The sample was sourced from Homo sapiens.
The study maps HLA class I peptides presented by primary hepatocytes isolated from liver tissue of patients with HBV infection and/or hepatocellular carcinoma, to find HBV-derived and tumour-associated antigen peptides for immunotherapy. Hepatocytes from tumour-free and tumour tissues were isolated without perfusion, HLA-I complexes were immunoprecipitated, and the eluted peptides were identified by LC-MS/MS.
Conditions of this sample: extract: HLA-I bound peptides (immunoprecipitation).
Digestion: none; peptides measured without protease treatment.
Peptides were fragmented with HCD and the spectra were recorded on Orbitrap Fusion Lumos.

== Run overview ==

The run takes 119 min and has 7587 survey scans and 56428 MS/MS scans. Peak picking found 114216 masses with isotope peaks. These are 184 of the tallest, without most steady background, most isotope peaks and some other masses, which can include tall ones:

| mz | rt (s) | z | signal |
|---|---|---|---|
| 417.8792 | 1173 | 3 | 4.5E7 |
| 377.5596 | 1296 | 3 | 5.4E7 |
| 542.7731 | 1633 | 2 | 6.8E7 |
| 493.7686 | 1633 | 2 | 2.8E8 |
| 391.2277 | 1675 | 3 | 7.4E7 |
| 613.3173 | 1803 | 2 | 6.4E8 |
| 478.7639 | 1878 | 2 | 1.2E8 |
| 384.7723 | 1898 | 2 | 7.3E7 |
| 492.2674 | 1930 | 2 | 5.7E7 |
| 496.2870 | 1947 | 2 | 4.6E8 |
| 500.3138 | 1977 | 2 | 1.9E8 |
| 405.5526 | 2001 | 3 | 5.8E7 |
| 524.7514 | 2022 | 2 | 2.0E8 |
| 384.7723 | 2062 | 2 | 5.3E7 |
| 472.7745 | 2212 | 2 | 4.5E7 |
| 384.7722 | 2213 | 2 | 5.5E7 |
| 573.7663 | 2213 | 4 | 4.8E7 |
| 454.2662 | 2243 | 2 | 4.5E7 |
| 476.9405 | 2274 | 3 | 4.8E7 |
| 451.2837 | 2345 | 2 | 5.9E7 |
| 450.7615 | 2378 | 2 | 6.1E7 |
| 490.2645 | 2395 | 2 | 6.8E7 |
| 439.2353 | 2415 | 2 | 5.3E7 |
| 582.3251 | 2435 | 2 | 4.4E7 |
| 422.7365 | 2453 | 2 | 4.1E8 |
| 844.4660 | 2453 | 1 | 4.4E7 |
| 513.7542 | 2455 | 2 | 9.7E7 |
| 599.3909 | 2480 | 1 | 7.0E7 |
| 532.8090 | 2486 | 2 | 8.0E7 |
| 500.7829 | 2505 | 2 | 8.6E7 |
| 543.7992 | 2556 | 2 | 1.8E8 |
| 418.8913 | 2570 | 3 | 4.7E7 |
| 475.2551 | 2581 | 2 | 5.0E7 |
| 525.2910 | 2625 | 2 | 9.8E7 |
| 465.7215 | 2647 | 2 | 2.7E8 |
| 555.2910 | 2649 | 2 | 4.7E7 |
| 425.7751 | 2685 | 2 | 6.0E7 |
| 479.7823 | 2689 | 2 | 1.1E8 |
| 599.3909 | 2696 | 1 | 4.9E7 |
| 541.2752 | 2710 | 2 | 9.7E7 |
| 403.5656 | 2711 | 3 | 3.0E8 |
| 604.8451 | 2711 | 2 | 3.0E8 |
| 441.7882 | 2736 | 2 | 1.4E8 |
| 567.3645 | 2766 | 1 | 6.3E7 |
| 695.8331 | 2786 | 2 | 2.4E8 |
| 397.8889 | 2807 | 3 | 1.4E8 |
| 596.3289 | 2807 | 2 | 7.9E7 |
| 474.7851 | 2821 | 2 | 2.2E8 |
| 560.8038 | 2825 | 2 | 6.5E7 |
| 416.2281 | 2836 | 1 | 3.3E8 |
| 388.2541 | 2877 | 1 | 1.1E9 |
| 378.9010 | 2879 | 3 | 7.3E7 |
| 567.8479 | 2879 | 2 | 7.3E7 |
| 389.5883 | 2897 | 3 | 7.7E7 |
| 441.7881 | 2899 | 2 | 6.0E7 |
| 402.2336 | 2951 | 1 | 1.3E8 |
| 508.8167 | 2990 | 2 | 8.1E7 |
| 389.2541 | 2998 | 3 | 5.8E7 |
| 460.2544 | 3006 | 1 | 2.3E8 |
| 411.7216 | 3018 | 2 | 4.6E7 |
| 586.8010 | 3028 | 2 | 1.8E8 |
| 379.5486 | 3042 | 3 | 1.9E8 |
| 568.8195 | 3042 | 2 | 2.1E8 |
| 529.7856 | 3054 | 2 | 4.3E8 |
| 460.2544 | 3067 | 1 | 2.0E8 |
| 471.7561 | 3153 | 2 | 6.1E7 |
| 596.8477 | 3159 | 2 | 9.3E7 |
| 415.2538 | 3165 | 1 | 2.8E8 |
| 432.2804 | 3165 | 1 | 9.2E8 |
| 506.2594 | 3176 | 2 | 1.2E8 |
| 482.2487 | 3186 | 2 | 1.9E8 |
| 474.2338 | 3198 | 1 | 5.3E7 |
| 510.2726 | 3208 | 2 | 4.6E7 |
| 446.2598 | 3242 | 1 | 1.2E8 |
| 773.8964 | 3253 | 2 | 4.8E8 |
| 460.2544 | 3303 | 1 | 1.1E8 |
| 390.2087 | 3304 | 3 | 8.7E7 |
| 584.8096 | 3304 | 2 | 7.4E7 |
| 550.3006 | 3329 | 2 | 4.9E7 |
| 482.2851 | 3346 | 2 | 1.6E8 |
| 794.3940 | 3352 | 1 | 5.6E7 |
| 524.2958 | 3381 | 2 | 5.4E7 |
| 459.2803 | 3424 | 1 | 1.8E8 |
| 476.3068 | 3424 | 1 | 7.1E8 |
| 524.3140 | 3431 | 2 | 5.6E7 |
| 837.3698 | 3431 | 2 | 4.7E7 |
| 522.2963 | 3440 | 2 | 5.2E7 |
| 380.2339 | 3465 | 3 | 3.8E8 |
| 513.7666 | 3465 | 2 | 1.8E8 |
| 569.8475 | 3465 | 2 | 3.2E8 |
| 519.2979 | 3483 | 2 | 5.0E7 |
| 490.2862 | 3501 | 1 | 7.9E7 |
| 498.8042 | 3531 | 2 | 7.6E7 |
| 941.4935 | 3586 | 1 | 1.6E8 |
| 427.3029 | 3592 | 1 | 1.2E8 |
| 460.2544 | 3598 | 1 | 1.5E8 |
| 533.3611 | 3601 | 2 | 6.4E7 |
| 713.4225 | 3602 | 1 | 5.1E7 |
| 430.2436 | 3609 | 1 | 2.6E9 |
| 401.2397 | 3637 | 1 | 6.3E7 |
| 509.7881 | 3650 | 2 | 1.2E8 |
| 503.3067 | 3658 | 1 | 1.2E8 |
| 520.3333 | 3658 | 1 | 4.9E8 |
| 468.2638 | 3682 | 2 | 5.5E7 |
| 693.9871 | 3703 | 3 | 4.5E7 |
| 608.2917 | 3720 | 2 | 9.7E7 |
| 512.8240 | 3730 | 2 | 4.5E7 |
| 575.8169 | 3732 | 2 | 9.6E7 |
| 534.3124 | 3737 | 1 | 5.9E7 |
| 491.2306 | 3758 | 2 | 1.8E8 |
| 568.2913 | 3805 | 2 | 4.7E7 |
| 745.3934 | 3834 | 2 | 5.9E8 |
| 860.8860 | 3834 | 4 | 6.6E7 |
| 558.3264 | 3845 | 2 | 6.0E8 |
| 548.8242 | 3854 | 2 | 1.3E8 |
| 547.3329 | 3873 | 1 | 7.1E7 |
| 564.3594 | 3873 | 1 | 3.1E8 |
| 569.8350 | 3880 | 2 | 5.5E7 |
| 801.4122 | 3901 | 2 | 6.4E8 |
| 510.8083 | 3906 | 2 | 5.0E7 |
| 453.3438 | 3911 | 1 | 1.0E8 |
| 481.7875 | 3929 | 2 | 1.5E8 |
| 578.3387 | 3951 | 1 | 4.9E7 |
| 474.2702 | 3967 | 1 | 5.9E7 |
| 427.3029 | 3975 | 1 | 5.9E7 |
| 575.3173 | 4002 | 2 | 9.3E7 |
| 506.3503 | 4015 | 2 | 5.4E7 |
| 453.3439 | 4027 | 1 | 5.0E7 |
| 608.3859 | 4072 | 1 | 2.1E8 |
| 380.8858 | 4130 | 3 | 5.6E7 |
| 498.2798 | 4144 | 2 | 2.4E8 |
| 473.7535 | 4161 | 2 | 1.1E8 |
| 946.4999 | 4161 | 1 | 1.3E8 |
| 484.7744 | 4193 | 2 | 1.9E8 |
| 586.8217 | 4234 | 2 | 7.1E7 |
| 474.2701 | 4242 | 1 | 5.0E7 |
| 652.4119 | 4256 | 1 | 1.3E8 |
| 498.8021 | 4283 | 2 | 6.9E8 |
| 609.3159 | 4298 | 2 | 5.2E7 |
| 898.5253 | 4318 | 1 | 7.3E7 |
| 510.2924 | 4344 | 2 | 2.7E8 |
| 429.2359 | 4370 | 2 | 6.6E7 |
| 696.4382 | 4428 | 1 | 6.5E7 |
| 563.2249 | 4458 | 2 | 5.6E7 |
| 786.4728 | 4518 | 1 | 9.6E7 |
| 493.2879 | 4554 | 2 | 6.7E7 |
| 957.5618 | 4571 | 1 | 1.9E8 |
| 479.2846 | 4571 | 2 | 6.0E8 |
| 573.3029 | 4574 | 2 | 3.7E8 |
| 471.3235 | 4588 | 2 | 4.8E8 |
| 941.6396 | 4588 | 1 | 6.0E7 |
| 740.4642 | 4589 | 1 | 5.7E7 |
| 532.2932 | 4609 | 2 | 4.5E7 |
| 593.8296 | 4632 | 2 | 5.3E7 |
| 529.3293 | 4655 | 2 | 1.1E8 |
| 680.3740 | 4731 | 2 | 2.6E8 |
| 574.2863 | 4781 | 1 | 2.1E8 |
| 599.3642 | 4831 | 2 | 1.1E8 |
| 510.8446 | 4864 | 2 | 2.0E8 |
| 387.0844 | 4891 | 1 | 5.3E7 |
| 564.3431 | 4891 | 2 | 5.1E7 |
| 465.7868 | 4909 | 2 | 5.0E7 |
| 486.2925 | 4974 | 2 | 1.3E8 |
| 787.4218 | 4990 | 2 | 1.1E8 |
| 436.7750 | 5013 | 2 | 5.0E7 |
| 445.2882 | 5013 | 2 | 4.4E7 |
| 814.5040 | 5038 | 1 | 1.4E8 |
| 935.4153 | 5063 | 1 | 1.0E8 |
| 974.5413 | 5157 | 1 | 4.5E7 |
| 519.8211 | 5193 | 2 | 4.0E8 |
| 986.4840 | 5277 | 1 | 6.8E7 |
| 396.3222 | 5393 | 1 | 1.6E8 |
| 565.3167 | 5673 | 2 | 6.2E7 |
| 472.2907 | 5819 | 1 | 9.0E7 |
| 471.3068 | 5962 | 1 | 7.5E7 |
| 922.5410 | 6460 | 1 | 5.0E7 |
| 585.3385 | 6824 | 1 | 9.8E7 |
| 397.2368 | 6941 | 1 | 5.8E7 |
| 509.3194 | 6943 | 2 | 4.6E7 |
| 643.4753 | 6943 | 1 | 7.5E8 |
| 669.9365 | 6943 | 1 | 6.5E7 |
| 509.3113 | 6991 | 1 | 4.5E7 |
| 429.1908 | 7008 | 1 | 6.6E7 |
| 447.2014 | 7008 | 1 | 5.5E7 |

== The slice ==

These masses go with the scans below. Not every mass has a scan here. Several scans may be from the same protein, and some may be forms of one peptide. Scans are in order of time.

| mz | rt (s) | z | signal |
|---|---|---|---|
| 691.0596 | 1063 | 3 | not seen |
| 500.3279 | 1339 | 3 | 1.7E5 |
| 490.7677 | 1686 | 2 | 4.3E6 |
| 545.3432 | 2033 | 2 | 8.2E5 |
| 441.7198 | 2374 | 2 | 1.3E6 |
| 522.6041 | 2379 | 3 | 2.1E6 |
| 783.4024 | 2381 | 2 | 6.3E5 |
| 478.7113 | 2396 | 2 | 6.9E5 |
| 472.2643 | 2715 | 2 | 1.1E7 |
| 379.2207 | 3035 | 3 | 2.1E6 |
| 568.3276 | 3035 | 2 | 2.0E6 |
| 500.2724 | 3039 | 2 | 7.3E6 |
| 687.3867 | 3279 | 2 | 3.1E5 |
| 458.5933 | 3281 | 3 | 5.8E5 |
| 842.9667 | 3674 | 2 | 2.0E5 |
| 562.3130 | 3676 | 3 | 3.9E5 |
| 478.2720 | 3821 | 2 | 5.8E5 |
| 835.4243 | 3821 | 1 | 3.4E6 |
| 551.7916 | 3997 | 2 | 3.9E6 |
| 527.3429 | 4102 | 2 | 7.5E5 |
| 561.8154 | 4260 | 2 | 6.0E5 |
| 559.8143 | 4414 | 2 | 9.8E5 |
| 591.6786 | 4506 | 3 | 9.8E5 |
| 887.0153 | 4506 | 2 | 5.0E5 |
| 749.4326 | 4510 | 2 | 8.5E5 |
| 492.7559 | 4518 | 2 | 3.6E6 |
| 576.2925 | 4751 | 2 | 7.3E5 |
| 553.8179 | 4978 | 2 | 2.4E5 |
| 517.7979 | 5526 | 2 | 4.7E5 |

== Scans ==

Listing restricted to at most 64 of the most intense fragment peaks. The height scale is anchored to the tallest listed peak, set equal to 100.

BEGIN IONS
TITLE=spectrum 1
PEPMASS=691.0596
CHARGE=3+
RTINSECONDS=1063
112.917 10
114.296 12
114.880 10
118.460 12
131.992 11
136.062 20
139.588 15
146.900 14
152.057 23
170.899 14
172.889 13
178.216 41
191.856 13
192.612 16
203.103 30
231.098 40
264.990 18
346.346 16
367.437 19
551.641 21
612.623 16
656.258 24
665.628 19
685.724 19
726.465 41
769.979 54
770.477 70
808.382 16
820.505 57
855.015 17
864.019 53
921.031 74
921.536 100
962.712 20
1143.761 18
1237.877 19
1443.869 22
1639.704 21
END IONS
Explained peaks:
726.465: y14^2+
769.979: y15^2+
820.505: y16^2+
864.019: y17^2+
231.098: b2
855.015: y17-H2O^2+
203.103: a2
770.477: y15^2+ isotope
Best match: TENSTSAPAAKPKRAKASKK
Confidence: highly likely, 90%

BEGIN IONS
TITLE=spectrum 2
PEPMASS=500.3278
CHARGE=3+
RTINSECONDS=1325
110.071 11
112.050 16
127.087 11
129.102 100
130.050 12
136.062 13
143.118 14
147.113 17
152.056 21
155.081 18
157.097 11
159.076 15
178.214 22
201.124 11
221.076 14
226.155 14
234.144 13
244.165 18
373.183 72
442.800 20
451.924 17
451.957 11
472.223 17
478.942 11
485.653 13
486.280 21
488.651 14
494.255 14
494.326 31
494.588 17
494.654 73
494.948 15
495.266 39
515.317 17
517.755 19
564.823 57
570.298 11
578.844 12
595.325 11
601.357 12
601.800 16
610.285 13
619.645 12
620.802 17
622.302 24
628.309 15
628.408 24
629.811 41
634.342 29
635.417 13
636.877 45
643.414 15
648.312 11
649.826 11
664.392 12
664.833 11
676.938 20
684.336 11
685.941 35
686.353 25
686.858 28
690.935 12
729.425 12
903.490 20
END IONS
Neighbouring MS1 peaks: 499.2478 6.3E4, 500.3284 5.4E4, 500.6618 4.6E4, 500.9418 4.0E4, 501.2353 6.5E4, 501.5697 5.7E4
Explained peaks:
147.113: y1
244.165: y2
515.317: y5
643.414: y6
442.800: y8^2+
635.417: y11^2+
685.941: y12^2+
628.408: b11^2+
676.938: b12^2+
129.102: y1-H2O
226.155: y2-H2O
494.326: p-H2O^3+
494.654: p-NH3^3+
Best match: KTKKEIKKVATPK
Confidence: highly likely, 95%

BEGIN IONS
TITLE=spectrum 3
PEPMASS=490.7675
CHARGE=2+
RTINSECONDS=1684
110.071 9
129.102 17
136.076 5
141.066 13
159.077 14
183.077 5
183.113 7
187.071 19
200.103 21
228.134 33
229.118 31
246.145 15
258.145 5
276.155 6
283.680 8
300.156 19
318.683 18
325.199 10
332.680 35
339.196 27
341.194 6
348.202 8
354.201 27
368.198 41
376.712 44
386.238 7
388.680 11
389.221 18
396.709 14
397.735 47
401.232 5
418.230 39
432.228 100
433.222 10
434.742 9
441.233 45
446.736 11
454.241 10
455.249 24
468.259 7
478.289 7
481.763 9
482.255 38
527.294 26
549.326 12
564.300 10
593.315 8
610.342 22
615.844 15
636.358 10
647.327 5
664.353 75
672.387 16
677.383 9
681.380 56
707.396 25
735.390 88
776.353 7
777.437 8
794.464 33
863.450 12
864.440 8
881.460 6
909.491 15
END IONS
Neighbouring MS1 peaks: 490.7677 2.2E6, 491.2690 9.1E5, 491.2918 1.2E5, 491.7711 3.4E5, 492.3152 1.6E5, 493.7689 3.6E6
Explained peaks:
246.145: y2
454.241: y4
610.342: y5
681.380: y6
341.194: y6^2+
794.464: y7
397.735: y7^2+
909.491: y8
455.249: y8^2+
187.071: b2
300.156: b3
527.294: b5
664.353: b6
332.680: b6^2+
735.390: b7
368.198: b7^2+
863.450: b8
432.228: b8^2+
228.134: y2-H2O
229.118: y2-NH3
593.315: y5-NH3
777.437: y7-NH3
389.221: y7-NH3^2+
446.736: y8-NH3^2+
647.327: b6-NH3
159.077: a2
636.358: a6
707.396: a7
481.763: p-H2O^2+
482.255: p-NH3^2+
200.103: int. AQ
478.289: int. LARH
110.071: imm(H)
Best match: ADLARHAQV
Confidence: almost certain, 99%

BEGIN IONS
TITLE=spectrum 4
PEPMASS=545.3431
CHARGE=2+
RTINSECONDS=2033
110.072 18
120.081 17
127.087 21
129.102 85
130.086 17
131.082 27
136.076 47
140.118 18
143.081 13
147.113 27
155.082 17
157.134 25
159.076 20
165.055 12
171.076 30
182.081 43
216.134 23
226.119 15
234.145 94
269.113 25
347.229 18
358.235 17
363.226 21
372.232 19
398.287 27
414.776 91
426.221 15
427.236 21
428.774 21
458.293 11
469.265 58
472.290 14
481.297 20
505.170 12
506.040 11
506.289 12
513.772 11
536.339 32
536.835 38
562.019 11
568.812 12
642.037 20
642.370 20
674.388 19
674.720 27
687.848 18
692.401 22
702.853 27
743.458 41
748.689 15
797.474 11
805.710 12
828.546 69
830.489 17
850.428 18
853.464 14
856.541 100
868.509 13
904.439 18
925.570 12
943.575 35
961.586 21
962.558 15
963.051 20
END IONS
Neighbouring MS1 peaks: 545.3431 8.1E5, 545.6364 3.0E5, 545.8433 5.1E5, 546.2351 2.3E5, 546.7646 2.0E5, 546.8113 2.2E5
Explained peaks:
147.113: y1
234.145: y2
347.229: y3
692.401: y6
398.287: b3
743.458: b6
372.232: b6^2+
856.541: b7
428.774: b7^2+
943.575: b8
472.290: b8^2+
129.102: y1-H2O
130.086: y1-NH3
216.134: y2-H2O
674.388: y6-H2O
363.226: b6-H2O^2+
925.570: b8-H2O
828.546: a7
536.339: p-H2O^2+
536.835: p-NH3^2+
120.081: imm(F)
Best match: RLKPTFISK
Confidence: highly likely, 95%

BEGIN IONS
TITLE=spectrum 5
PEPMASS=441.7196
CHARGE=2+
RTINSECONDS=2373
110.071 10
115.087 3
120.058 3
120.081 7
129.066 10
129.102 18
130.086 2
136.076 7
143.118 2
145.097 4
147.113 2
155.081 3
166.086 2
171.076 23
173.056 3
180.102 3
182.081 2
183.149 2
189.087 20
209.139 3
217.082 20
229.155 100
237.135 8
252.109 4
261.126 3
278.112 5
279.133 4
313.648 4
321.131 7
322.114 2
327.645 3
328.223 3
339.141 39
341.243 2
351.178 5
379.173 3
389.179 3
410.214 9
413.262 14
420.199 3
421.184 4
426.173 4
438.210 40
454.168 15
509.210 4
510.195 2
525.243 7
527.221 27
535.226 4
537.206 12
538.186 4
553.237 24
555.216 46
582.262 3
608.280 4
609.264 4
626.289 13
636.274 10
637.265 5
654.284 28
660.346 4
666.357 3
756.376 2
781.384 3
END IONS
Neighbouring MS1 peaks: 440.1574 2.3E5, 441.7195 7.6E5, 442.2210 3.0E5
Explained peaks:
229.155: y2
328.223: y3
666.357: y6
781.384: y7
217.082: b2
555.216: b5
278.112: b5^2+
654.284: b6
327.645: b6^2+
537.206: b5-H2O
538.186: b5-NH3
636.274: b6-H2O
189.087: a2
527.221: a5
626.289: a6
209.139: int. HV-CO
237.135: int. HV
252.109: int. NH
321.131: int. SNH-H2O
339.141: int. SNH
351.178: int. NHV
438.210: int. SNHV
454.168: int. DSNH
110.071: imm(H)
Best match: TDSNHVPL
Confidence: highly likely, 90%

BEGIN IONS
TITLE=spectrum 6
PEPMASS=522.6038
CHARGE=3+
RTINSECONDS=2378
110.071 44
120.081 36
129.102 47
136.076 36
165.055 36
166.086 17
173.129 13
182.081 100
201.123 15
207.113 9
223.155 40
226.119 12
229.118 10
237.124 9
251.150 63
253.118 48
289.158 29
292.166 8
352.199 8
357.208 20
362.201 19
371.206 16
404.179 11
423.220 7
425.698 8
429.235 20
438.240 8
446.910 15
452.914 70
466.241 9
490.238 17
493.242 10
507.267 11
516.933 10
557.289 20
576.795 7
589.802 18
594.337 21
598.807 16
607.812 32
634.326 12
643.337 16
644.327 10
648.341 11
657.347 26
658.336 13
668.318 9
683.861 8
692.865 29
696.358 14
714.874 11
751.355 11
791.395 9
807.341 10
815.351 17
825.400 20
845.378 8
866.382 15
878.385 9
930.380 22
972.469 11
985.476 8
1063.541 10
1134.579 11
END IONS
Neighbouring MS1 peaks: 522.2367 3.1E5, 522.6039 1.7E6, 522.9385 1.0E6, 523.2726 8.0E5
Explained peaks:
182.081: y1
253.118: y2
696.358: y6
825.400: y7
972.469: y8
658.336: y11^2+
714.874: y12^2+
251.150: b2
352.199: b3
466.241: b4
594.337: b5
371.206: b6^2+
985.476: b8
493.242: b8^2+
557.289: b9^2+
607.812: b10^2+
657.347: b11^2+
692.865: b12^2+
289.158: b5-NH3^2+
362.201: b6-H2O^2+
598.807: b10-H2O^2+
648.341: b11-H2O^2+
683.861: b12-H2O^2+
223.155: a2
516.933: p-NH3^3+
173.129: int. TV-CO
201.123: int. TV
110.071: imm(H)
120.081: imm(F)
136.076: imm(Y)
Best match: HLTNKFEDKTVAY
Confidence: almost certain, 99%

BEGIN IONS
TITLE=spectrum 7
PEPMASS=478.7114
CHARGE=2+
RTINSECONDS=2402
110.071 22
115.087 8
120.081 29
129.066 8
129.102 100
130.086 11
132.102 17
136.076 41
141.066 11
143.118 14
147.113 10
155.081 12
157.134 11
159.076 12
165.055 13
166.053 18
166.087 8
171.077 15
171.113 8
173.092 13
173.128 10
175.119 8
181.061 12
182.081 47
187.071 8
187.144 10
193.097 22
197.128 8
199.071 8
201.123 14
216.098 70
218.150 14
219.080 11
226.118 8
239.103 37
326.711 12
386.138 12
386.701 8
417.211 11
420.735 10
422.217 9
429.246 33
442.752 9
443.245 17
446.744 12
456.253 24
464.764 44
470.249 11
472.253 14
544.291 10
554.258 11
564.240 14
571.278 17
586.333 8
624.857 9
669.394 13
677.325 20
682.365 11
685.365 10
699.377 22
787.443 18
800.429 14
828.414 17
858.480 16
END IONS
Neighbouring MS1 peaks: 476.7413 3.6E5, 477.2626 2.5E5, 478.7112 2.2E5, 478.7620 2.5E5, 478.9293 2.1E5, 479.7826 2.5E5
Explained peaks:
182.081: y1
239.103: y2
386.138: y3
216.098: b2
571.278: b6
564.240: y6-CH4SO
677.325: y7-CH4SO
199.071: b2-NH3
554.258: b6-NH3
136.076: imm(Y)
Best match: SQIGNAM[+15.9949]GY
Confidence: almost certain, 99%

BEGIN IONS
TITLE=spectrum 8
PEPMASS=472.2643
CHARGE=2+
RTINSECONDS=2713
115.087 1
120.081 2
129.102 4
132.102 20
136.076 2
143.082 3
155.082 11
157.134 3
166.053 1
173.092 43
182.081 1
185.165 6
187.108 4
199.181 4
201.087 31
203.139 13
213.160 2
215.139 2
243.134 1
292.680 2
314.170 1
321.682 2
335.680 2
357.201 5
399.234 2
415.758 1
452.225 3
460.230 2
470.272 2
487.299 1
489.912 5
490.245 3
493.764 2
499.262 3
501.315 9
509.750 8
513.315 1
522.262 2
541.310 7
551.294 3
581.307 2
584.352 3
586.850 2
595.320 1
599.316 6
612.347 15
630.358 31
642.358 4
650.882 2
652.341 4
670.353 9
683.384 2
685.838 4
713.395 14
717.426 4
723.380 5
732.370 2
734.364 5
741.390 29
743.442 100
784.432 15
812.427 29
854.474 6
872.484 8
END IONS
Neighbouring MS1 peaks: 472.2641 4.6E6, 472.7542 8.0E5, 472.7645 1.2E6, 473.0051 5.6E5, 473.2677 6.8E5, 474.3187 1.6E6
Explained peaks:
132.102: y1
203.139: y2
501.315: y5
630.358: y6
743.442: y7
872.484: y8
201.087: b2
314.170: b3
599.316: b5
670.353: b6
335.680: b6^2+
741.390: b7
812.427: b8
612.347: y6-H2O
854.474: y8-H2O
581.307: b5-H2O
652.341: b6-H2O
723.380: b7-H2O
173.092: a2
642.358: a6
713.395: a7
784.432: a8
115.087: int. AA-CO
143.082: int. AA
215.139: int. EL-CO
243.134: int. EL
399.234: int. LER
470.272: int. LERA
Best match: AELERAAAL
Confidence: almost certain, 99%

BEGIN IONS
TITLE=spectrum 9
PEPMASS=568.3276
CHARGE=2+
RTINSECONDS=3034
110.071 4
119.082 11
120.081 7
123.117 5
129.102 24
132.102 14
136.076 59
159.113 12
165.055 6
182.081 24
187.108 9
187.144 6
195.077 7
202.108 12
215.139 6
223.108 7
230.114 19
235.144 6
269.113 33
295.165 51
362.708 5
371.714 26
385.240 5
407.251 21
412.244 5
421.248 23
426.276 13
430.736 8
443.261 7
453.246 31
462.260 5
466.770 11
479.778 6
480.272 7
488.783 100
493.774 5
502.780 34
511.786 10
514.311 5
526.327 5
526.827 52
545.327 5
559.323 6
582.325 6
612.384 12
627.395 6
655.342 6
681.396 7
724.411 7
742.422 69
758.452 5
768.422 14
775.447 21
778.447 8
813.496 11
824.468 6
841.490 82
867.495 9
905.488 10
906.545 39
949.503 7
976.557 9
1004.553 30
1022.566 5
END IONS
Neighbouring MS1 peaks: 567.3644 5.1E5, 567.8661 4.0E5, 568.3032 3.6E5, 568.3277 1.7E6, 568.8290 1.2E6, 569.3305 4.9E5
Explained peaks:
132.102: y1
295.165: y2
778.447: y6
906.545: y7
230.114: b2
514.311: b4
627.395: b5
742.422: b6
371.714: b6^2+
841.490: b7
421.248: b7^2+
1004.553: b8
502.780: b8^2+
724.411: b6-H2O
362.708: b6-H2O^2+
824.468: b7-NH3
412.244: b7-H2O^2+
493.774: b8-H2O^2+
813.496: a7
976.557: a8
559.323: p-H2O^2+
136.076: imm(Y)
Best match: TQKRLDVYL
Confidence: almost certain, 99%

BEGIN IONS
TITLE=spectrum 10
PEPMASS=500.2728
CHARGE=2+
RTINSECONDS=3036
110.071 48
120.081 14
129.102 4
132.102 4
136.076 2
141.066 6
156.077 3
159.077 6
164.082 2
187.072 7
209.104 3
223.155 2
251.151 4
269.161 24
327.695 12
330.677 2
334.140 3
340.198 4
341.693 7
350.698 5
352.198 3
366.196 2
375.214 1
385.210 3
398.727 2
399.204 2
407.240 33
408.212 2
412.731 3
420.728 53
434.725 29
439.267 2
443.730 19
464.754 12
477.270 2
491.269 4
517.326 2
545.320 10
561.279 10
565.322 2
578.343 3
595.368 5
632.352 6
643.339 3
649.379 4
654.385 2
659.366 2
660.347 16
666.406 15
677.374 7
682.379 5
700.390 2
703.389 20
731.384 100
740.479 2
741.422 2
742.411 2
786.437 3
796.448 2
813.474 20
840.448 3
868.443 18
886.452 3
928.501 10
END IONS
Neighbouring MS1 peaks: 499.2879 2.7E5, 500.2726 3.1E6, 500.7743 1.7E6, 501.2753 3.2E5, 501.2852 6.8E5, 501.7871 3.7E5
Explained peaks:
132.102: y1
269.161: y2
340.198: y3
439.267: y4
595.368: y5
666.406: y6
813.474: y7
407.240: y7^2+
928.501: y8
464.754: y8^2+
187.072: b2
334.140: b3
561.279: b5
660.347: b6
330.677: b6^2+
731.384: b7
366.196: b7^2+
868.443: b8
434.725: b8^2+
251.151: y2-H2O
578.343: y5-NH3
649.379: y6-NH3
796.448: y7-NH3
398.727: y7-NH3^2+
159.077: a2
632.352: a6
703.389: a7
840.448: a8
491.269: p-H2O^2+
209.104: int. AH
375.214: int. FAR
110.071: imm(H)
120.081: imm(F)
Best match: ADFARVAHL
Confidence: almost certain, 99%

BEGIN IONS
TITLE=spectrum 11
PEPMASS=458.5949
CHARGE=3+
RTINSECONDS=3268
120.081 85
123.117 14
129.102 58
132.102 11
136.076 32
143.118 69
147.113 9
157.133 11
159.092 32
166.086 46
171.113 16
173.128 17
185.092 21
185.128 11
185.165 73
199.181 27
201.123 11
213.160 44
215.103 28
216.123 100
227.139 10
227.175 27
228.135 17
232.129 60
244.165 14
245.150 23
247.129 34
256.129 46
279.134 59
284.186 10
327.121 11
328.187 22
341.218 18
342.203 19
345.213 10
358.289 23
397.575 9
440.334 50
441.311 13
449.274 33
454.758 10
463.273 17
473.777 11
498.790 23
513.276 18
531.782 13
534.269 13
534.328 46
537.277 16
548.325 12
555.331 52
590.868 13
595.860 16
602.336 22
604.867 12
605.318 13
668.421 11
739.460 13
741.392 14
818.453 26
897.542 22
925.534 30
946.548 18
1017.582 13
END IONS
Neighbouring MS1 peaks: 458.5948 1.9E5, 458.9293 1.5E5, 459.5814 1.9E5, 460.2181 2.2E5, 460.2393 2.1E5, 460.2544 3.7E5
Explained peaks:
279.134: y2
818.453: y7
946.548: y8
473.777: y8^2+
1017.582: y9
602.336: y10^2+
171.113: b2
498.790: b9^2+
548.325: b10^2+
143.118: a2
136.076: imm(Y)
159.092: imm(W)
Best match: AVWAKGIRNVPY
Confidence: almost certain, 99%

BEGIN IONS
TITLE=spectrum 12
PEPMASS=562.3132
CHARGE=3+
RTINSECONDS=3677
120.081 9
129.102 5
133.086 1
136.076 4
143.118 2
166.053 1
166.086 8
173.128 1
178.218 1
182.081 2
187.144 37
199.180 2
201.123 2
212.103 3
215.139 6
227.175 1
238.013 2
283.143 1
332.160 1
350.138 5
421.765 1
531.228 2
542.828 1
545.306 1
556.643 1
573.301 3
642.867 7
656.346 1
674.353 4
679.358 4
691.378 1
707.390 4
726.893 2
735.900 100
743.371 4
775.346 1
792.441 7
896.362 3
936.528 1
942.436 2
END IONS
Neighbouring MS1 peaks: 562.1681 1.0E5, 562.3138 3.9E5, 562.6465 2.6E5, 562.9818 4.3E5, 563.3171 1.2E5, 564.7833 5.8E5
Explained peaks:
421.765: y7^2+
542.828: y9^2+
642.867: y11^2+
707.390: y12^2+
735.900: y13^2+
792.441: y14^2+
215.139: b2
227.175: y2-H2O
726.893: y13-H2O^2+
187.144: a2
556.643: p-NH3^3+
Best match: TLGEAEIERERGVIL
Confidence: highly likely, 90%

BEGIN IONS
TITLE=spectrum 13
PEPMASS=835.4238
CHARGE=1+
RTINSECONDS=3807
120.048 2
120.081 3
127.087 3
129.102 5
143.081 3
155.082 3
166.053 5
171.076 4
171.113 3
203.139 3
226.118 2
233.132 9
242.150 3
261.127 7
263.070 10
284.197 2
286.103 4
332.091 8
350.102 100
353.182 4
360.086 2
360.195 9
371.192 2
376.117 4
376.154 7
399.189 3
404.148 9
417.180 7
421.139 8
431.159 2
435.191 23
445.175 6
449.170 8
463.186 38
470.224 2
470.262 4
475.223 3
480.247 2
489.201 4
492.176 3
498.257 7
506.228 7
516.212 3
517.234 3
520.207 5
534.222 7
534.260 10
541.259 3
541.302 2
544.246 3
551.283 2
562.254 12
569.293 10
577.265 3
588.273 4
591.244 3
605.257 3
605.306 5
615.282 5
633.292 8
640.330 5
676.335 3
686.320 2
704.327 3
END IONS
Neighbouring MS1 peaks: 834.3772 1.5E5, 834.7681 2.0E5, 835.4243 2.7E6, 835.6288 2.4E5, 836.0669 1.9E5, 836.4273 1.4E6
Explained peaks:
203.139: y2
350.102: b3
463.186: b4
562.254: b5
633.292: b6
704.327: b7
286.103: b3-CH4SO
399.189: b4-CH4SO
445.175: b4-H2O
498.257: b5-CH4SO
544.246: b5-H2O
569.293: b6-CH4SO
615.282: b6-H2O
640.330: b7-CH4SO
686.320: b7-H2O
435.191: a4
534.260: a5
676.335: a7
143.081: int. AA
171.113: int. VA
233.132: int. M[+15.9949]I-CO
242.150: int. VAA
261.127: int. M[+15.9949]I
263.070: int. DM[+15.9949]
284.197: int. IVA
360.195: int. M[+15.9949]IV
376.154: int. DM[+15.9949]I
475.223: int. DM[+15.9949]IV
Best match: SDM[+15.9949]IVAAI
Confidence: highly likely, 95%

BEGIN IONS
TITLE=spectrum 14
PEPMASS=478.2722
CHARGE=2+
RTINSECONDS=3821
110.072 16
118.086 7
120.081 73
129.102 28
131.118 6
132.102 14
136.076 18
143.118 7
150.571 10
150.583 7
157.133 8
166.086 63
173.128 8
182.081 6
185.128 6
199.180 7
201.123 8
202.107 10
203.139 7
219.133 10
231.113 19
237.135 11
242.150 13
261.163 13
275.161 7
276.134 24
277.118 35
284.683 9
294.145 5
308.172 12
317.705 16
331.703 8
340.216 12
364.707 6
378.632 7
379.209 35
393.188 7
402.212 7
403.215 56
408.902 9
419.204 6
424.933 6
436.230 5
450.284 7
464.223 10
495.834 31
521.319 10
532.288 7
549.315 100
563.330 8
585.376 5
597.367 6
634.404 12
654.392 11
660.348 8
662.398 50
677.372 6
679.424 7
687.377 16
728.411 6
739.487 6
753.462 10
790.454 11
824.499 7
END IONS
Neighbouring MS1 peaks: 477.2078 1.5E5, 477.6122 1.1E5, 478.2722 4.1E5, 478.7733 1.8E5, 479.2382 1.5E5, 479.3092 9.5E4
Explained peaks:
166.086: y1
294.145: y3
308.172: b3
436.230: b4
549.315: b5
275.161: b5^2+
662.398: b6
331.703: b6^2+
790.454: b8
276.134: y3-H2O
419.204: b4-NH3
532.288: b5-NH3
143.118: a2
521.319: a5
634.404: a6
242.150: int. LAG
379.209: int. LHQ
110.072: imm(H)
120.081: imm(F)
Best match: GLHQLLAGF
Confidence: highly likely, 90%
Alternatives: LQHVALQF (less likely, 5%)

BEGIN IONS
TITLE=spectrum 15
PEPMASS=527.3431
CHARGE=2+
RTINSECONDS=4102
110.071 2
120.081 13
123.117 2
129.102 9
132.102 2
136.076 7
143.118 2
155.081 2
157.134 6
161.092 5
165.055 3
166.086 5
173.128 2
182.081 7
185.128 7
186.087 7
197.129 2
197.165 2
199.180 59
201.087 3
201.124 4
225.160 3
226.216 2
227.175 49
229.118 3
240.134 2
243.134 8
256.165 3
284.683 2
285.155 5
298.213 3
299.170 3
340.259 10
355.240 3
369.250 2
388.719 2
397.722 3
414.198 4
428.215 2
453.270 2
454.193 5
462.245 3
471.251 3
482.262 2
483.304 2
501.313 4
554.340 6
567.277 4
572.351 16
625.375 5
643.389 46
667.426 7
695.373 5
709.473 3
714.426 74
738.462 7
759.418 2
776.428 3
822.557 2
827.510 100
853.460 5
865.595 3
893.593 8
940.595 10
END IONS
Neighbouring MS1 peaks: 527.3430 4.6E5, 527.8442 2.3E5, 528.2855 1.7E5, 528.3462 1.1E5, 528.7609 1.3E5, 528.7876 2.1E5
Explained peaks:
161.092: y2
501.313: y5
572.351: y6
643.389: y7
714.426: y8
827.510: y9
940.595: y10
227.175: b2
340.259: b3
709.473: b7
355.240: b7^2+
822.557: b8
893.593: b9
199.180: a2
865.595: a9
157.134: int. LA-CO
185.128: int. LA
256.165: int. LAA
298.213: int. LLA
369.250: int. LLAA
Best match: LLLAAARLAAA
Confidence: almost certain, 99%

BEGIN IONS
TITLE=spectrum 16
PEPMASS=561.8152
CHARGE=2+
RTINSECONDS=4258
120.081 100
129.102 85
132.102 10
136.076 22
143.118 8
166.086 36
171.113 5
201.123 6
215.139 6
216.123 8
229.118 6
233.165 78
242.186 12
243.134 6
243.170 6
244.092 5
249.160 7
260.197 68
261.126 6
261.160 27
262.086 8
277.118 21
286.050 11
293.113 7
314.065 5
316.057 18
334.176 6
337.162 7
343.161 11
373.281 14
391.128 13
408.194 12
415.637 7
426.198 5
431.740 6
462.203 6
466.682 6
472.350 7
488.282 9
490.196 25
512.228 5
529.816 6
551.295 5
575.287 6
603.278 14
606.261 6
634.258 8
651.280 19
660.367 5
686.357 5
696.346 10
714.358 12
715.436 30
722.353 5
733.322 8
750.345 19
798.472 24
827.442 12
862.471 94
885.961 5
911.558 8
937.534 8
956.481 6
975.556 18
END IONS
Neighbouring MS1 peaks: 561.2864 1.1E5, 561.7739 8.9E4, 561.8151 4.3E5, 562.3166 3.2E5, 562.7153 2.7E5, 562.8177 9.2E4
Explained peaks:
132.102: y1
260.197: y2
373.281: y3
472.350: y4
715.436: y6
862.471: y7
431.740: y7^2+
975.556: y8
488.282: y8^2+
261.160: b2
408.194: b3
651.280: b5
750.345: b6
242.186: y2-H2O
243.170: y2-NH3
798.472: y7-CH4SO
911.558: y8-CH4SO
634.258: b5-NH3
733.322: b6-NH3
233.165: a2
722.353: a6
529.816: p-CH4SO^2+
201.123: int. EV-CO
229.118: int. EV
244.092: int. NE
261.126: int. LM[+15.9949]
262.086: int. M[+15.9949]N
343.161: int. NEV
391.128: int. M[+15.9949]NE
490.196: int. M[+15.9949]NEV
120.081: imm(F)
Best match: FLM[+15.9949]NEVIKL
Confidence: almost certain, 99%

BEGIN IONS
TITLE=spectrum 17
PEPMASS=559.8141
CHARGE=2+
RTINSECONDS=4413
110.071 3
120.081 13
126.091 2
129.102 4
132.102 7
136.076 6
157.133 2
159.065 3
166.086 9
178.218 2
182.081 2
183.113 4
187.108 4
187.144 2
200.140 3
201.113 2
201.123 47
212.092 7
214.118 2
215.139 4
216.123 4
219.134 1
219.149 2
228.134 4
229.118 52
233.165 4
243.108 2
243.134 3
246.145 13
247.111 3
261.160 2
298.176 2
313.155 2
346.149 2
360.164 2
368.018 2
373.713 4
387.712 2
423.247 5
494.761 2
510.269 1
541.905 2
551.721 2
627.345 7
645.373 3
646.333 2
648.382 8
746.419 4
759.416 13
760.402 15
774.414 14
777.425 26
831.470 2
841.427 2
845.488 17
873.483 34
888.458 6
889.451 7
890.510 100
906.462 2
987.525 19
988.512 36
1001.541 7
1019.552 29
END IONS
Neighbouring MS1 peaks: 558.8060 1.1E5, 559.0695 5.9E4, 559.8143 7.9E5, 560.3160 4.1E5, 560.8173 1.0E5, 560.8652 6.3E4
Explained peaks:
132.102: y1
246.145: y2
648.382: y5
777.425: y6
890.510: y7
1019.552: y8
229.118: b2
627.345: b5
774.414: b6
387.712: b6^2+
873.483: b7
987.525: b8
228.134: y2-H2O
759.416: y6-H2O
760.402: y6-NH3
1001.541: y8-H2O
201.123: a2
746.419: a6
845.488: a7
214.118: int. VN
215.139: int. EL-CO
243.134: int. EL
120.081: imm(F)
Best match: VELERFVNL
Confidence: almost certain, 99%

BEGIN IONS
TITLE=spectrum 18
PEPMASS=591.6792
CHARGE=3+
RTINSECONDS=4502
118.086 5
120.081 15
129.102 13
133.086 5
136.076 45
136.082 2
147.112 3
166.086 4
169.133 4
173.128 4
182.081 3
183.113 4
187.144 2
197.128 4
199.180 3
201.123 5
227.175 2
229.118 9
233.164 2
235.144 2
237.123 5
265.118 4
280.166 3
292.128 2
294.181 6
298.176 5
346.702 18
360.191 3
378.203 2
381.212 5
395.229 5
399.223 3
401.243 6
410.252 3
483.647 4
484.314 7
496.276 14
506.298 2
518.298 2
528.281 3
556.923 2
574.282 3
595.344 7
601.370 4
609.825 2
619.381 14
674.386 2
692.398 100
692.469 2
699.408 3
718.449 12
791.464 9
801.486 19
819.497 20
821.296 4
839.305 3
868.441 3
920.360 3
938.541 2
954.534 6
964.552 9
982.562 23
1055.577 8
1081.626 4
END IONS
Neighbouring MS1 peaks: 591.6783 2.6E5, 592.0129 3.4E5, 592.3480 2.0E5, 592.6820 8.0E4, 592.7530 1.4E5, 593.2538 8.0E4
Explained peaks:
147.112: y1
294.181: y2
395.229: y3
496.276: y4
595.344: y5
298.176: y5^2+
692.398: y6
346.702: y6^2+
791.464: y7
954.534: y8
1055.577: y9
506.298: b4
619.381: b5
718.449: b6
819.497: b7
410.252: b7^2+
982.562: b8
1081.626: b9
129.102: y1-H2O
378.203: y3-NH3
674.386: y6-H2O
601.370: b5-H2O
801.486: b7-H2O
401.243: b7-H2O^2+
964.552: b8-H2O
169.133: int. VP-CO
173.128: int. VT-CO
183.113: int. VT-H2O
197.128: int. VP
201.123: int. VT
237.123: int. YT-CO
265.118: int. YT
360.191: int. YVP
399.223: int. PVTT
120.081: imm(F)
136.076: imm(Y)
Best match: KLYTLVTYVPVTTFK
Confidence: almost certain, 99%

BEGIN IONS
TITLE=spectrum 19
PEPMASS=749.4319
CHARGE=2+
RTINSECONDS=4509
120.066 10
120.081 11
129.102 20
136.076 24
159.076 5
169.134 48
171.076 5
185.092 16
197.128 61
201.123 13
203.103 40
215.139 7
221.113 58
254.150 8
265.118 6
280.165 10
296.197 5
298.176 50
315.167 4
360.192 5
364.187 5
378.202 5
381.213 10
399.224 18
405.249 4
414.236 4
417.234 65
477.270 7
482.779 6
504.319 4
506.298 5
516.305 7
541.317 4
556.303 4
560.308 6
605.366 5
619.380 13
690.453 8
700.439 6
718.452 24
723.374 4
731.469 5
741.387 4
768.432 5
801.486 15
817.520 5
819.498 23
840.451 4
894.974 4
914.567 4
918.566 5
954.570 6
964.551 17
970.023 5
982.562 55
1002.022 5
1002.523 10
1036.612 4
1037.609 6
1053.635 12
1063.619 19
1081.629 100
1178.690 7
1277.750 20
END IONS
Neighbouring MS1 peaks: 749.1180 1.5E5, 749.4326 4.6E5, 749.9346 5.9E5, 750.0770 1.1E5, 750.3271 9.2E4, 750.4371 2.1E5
Against scan 18, this peptide measures about 275.17 Da lighter. Recurring here: that scan's b4, b5, b6, b7, b8 and b9. Moved by the same mass: scan 18's y3 to 120.066 (y1 here), y4 to 221.113 (y2 here), y6 to 417.234 (y4 here), y7 to 516.305 (y5 here).
Explained peaks:
120.066: y1
221.113: y2
417.234: y4
516.305: y5
405.249: b3
506.298: b4
619.380: b5
718.452: b6
819.498: b7
982.562: b8
1081.629: b9
541.317: b9^2+
1178.690: b10
1277.750: b11
203.103: y2-H2O
399.224: y4-H2O
700.439: b6-H2O
801.486: b7-H2O
964.551: b8-H2O
482.779: b8-H2O^2+
1063.619: b9-H2O
690.453: a6
954.570: a8
1053.635: a9
169.134: int. VP-CO
197.128: int. VP
201.123: int. VT
215.139: int. TL
265.118: int. YT
280.165: int. PVT-H2O
296.197: int. VPV
298.176: int. PVT
360.192: int. YVP
364.187: int. VTY
378.202: int. LYT
477.270: int. YTLV
136.076: imm(Y)
Best match: KLYTLVTYVPVTT
Confidence: almost certain, 99%

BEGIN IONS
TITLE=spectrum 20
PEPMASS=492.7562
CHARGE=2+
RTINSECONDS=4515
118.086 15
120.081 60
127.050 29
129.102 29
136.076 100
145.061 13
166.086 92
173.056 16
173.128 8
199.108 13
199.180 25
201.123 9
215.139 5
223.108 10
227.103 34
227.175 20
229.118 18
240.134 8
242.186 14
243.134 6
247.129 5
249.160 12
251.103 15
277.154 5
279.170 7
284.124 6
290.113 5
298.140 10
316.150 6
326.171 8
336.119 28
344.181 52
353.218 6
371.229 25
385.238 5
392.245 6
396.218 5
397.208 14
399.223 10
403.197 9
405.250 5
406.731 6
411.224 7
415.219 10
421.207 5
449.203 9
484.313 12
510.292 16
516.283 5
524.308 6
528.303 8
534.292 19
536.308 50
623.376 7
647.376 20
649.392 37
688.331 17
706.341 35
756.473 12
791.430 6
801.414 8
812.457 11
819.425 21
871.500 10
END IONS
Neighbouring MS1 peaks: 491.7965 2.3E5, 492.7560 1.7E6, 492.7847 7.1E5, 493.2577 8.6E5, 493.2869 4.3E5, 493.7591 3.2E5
Explained peaks:
166.086: y1
279.170: y2
536.308: y4
649.392: y5
812.457: y6
406.731: y6^2+
173.056: b2
336.119: b3
449.203: b4
706.341: b6
819.425: b7
688.331: b6-H2O
801.414: b7-H2O
145.061: a2
421.207: a4
791.430: a7
215.139: int. EL-CO
242.186: int. LK
243.134: int. EL
249.160: int. YL-CO
277.154: int. YL
353.218: int. LKE-H2O
371.229: int. LKE
405.250: int. YLK
484.313: int. LKEL
534.292: int. YLKE
120.081: imm(F)
136.076: imm(Y)
Best match: GDYLKELF
Confidence: almost certain, 99%

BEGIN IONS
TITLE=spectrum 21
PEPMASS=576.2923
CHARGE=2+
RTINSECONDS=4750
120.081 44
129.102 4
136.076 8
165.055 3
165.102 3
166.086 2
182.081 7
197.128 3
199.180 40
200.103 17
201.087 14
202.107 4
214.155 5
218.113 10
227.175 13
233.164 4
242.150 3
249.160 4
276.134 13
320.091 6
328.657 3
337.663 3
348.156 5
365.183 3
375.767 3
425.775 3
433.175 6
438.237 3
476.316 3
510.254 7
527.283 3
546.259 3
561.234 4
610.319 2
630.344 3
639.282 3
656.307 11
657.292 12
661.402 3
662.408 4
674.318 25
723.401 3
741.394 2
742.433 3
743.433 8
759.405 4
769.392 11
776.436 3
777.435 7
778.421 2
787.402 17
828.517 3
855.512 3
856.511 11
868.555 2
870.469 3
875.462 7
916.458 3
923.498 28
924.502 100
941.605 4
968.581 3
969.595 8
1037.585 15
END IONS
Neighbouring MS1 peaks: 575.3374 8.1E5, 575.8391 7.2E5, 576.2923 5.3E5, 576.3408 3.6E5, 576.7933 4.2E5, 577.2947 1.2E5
Explained peaks:
218.113: y2
365.183: y3
242.150: b2
527.283: b5
674.318: b6
787.402: b7
200.103: y2-H2O
201.087: y2-NH3
348.156: y3-NH3
510.254: b5-NH3
610.319: b6-CH4SO
656.307: b6-H2O
657.292: b6-NH3
723.401: b7-CH4SO
769.392: b7-H2O
870.469: b8-CH4SO
916.458: b8-H2O
214.155: a2
759.405: a7
320.091: int. DGM[+15.9949]
433.175: int. LDGM[+15.9949]
120.081: imm(F)
Best match: QLLDGM[+15.9949]IFQA
Confidence: almost certain, 99%
Probably mixed in: IIFDRPLLY, charge 2, m/z 575.34; its peaks: y1 182.081, b2 227.175, y5 661.402, y6 776.436, b7 855.512, y7 923.498

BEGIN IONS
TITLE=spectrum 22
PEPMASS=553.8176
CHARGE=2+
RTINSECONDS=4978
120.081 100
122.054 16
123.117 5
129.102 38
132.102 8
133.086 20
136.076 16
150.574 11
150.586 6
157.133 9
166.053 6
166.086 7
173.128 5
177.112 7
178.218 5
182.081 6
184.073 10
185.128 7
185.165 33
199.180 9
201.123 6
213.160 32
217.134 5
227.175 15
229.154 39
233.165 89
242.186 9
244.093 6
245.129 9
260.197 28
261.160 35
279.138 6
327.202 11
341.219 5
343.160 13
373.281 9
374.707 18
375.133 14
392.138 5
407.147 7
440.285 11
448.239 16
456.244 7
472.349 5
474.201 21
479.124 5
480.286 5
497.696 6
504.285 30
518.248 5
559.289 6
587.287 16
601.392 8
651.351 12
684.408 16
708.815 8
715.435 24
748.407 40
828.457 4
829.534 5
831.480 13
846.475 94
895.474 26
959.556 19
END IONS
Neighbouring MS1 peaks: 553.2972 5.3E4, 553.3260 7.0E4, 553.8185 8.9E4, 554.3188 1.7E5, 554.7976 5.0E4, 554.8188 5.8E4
Relative to scan 16, the neutral mass is about 16.00 Da lighter. Shared peaks include that scan's b2, y1, y2, y3, y4 and y6. Shifted by that mass, divided by the ion's charge: that scan's y7 to 846.475, y8 to 959.556, y8^2+ to 480.286.
Explained peaks:
132.102: y1
260.197: y2
373.281: y3
472.349: y4
601.392: y5
715.435: y6
846.475: y7
959.556: y8
480.286: y8^2+
261.160: b2
242.186: y2-H2O
828.457: y7-H2O
233.165: a2
343.160: int. NEV
375.133: int. MNE
456.244: int. NEVI
474.201: int. MNEV
120.081: imm(F)
Best match: FLMNEVIKL
Confidence: almost certain, 99%

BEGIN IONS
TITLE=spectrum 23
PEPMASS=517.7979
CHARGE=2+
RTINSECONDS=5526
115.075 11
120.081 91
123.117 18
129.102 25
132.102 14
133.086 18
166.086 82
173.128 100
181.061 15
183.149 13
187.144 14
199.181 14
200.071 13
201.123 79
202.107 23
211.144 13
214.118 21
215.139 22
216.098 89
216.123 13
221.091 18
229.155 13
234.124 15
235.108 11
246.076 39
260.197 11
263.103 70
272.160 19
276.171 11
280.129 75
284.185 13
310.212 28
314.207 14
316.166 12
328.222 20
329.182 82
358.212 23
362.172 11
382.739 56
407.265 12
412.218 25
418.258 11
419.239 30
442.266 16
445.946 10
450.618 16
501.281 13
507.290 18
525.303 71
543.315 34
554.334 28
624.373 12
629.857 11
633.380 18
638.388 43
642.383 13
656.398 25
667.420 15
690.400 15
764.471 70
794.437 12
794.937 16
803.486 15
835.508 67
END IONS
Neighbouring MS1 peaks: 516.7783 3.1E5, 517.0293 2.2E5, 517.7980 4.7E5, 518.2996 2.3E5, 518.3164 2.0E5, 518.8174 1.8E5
Explained peaks:
166.086: y1
280.129: y2
216.098: b2
329.182: b3
442.266: b4
543.315: b5
656.398: b6
263.103: y2-NH3
362.172: y3-NH3
525.303: b5-H2O
638.388: b6-H2O
310.212: int. LIT-H2O
314.207: int. TLV
328.222: int. LIT
120.081: imm(F)
Best match: SQLITLVNF
Confidence: almost certain, 99%
Probably mixed in: SLAPLFFKL, charge 2, m/z 518.32; its peaks: y1 132.102, b2 201.123, y2 260.197, b3 272.160, y3 407.265, y4 554.334, y5 667.420, y6 764.471, y7 835.508

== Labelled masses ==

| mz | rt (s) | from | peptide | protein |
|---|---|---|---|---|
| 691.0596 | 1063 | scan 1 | TENSTSAPAAKPKRAKASKK | H1-0 |
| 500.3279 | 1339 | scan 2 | KTKKEIKKVATPK | H1-0 |
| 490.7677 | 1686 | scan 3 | ADLARHAQV | ZNF579 |
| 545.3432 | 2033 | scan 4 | RLKPTFISK | CRLS1 |
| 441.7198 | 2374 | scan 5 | TDSNHVPL | FBXO33 |
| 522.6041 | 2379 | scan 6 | HLTNKFEDKTVAY | PDIA3 |
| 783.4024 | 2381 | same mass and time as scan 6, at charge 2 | HLTNKFEDKTVAY | PDIA3 |
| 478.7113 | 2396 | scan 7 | SQIGNAM[+15.9949]GY | WASHC4 |
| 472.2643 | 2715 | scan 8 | AELERAAAL | ZNF579 |
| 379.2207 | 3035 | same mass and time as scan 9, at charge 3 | TQKRLDVYL | WASHC4 |
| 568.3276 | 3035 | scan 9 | TQKRLDVYL | WASHC4 |
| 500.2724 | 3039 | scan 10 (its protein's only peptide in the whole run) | ADFARVAHL | THEM6 (rests on one peptide) |
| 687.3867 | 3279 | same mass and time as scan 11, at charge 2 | AVWAKGIRNVPY | RPL31 |
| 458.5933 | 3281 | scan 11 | AVWAKGIRNVPY | RPL31 |
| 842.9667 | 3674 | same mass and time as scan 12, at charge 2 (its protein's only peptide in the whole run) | TLGEAEIERERGVIL | PMPCB (rests on one peptide) |
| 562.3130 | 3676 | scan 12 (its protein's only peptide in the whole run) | TLGEAEIERERGVIL | PMPCB (rests on one peptide) |
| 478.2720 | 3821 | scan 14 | GLHQLLAGF | ITPA |
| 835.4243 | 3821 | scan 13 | SDM[+15.9949]IVAAI | H1-0 |
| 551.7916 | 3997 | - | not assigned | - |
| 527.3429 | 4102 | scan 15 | LLLAAARLAAA | PDIA3 |
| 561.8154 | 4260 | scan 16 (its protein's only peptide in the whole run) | FLM[+15.9949]NEVIKL | CARD11 (rests on one peptide) |
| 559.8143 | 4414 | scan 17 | VELERFVNL | FBXO33 |
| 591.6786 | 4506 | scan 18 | KLYTLVTYVPVTTFK | RPL31 |
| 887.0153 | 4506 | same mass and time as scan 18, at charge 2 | KLYTLVTYVPVTTFK | RPL31 |
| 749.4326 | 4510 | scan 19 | KLYTLVTYVPVTT | RPL31 |
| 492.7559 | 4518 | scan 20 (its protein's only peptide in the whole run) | GDYLKELF | RNGTT (rests on one peptide) |
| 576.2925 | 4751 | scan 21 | QLLDGM[+15.9949]IFQA | WASHC4 |
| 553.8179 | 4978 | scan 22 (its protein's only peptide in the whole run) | FLMNEVIKL | CARD11 (rests on one peptide) |
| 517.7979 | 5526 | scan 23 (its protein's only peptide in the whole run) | SQLITLVNF | GAPVD1 (rests on one peptide) |

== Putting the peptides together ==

- Scans 1, 2 and 13: 3 peptides of Histone H1.0 (H1-0, P07305). These scans cover residues 2-21, 29-36 and 109-121 of its 194 residues.
- Scans 3 and 8: 2 peptides of Zinc finger protein 579 (ZNF579, Q8NAF0). These scans cover residues 425-433 and 465-473 of its 562 residues.
- Scans 5 and 17: 2 peptides of F-box only protein 33 (FBXO33, Q7Z6M2). These scans cover residues 300-308 and 327-334 of its 555 residues.
- Scans 6 and 15: 2 peptides of Protein disulfide-isomerase A3 (PDIA3, P30101). These scans cover residues 14-24 and 210-222 of its 505 residues.
- Scans 7, 9 and 21: 3 peptides of WASH complex subunit 4 (WASHC4, Q2M389). These scans cover residues 254-263, 917-925 and 1109-1117 of its 1173 residues.
- Scans 11, 18 and 19: 3 peptides of Large ribosomal subunit protein eL31 (RPL31, P62899). These scans cover residues 71-82 and 101-115 of its 125 residues.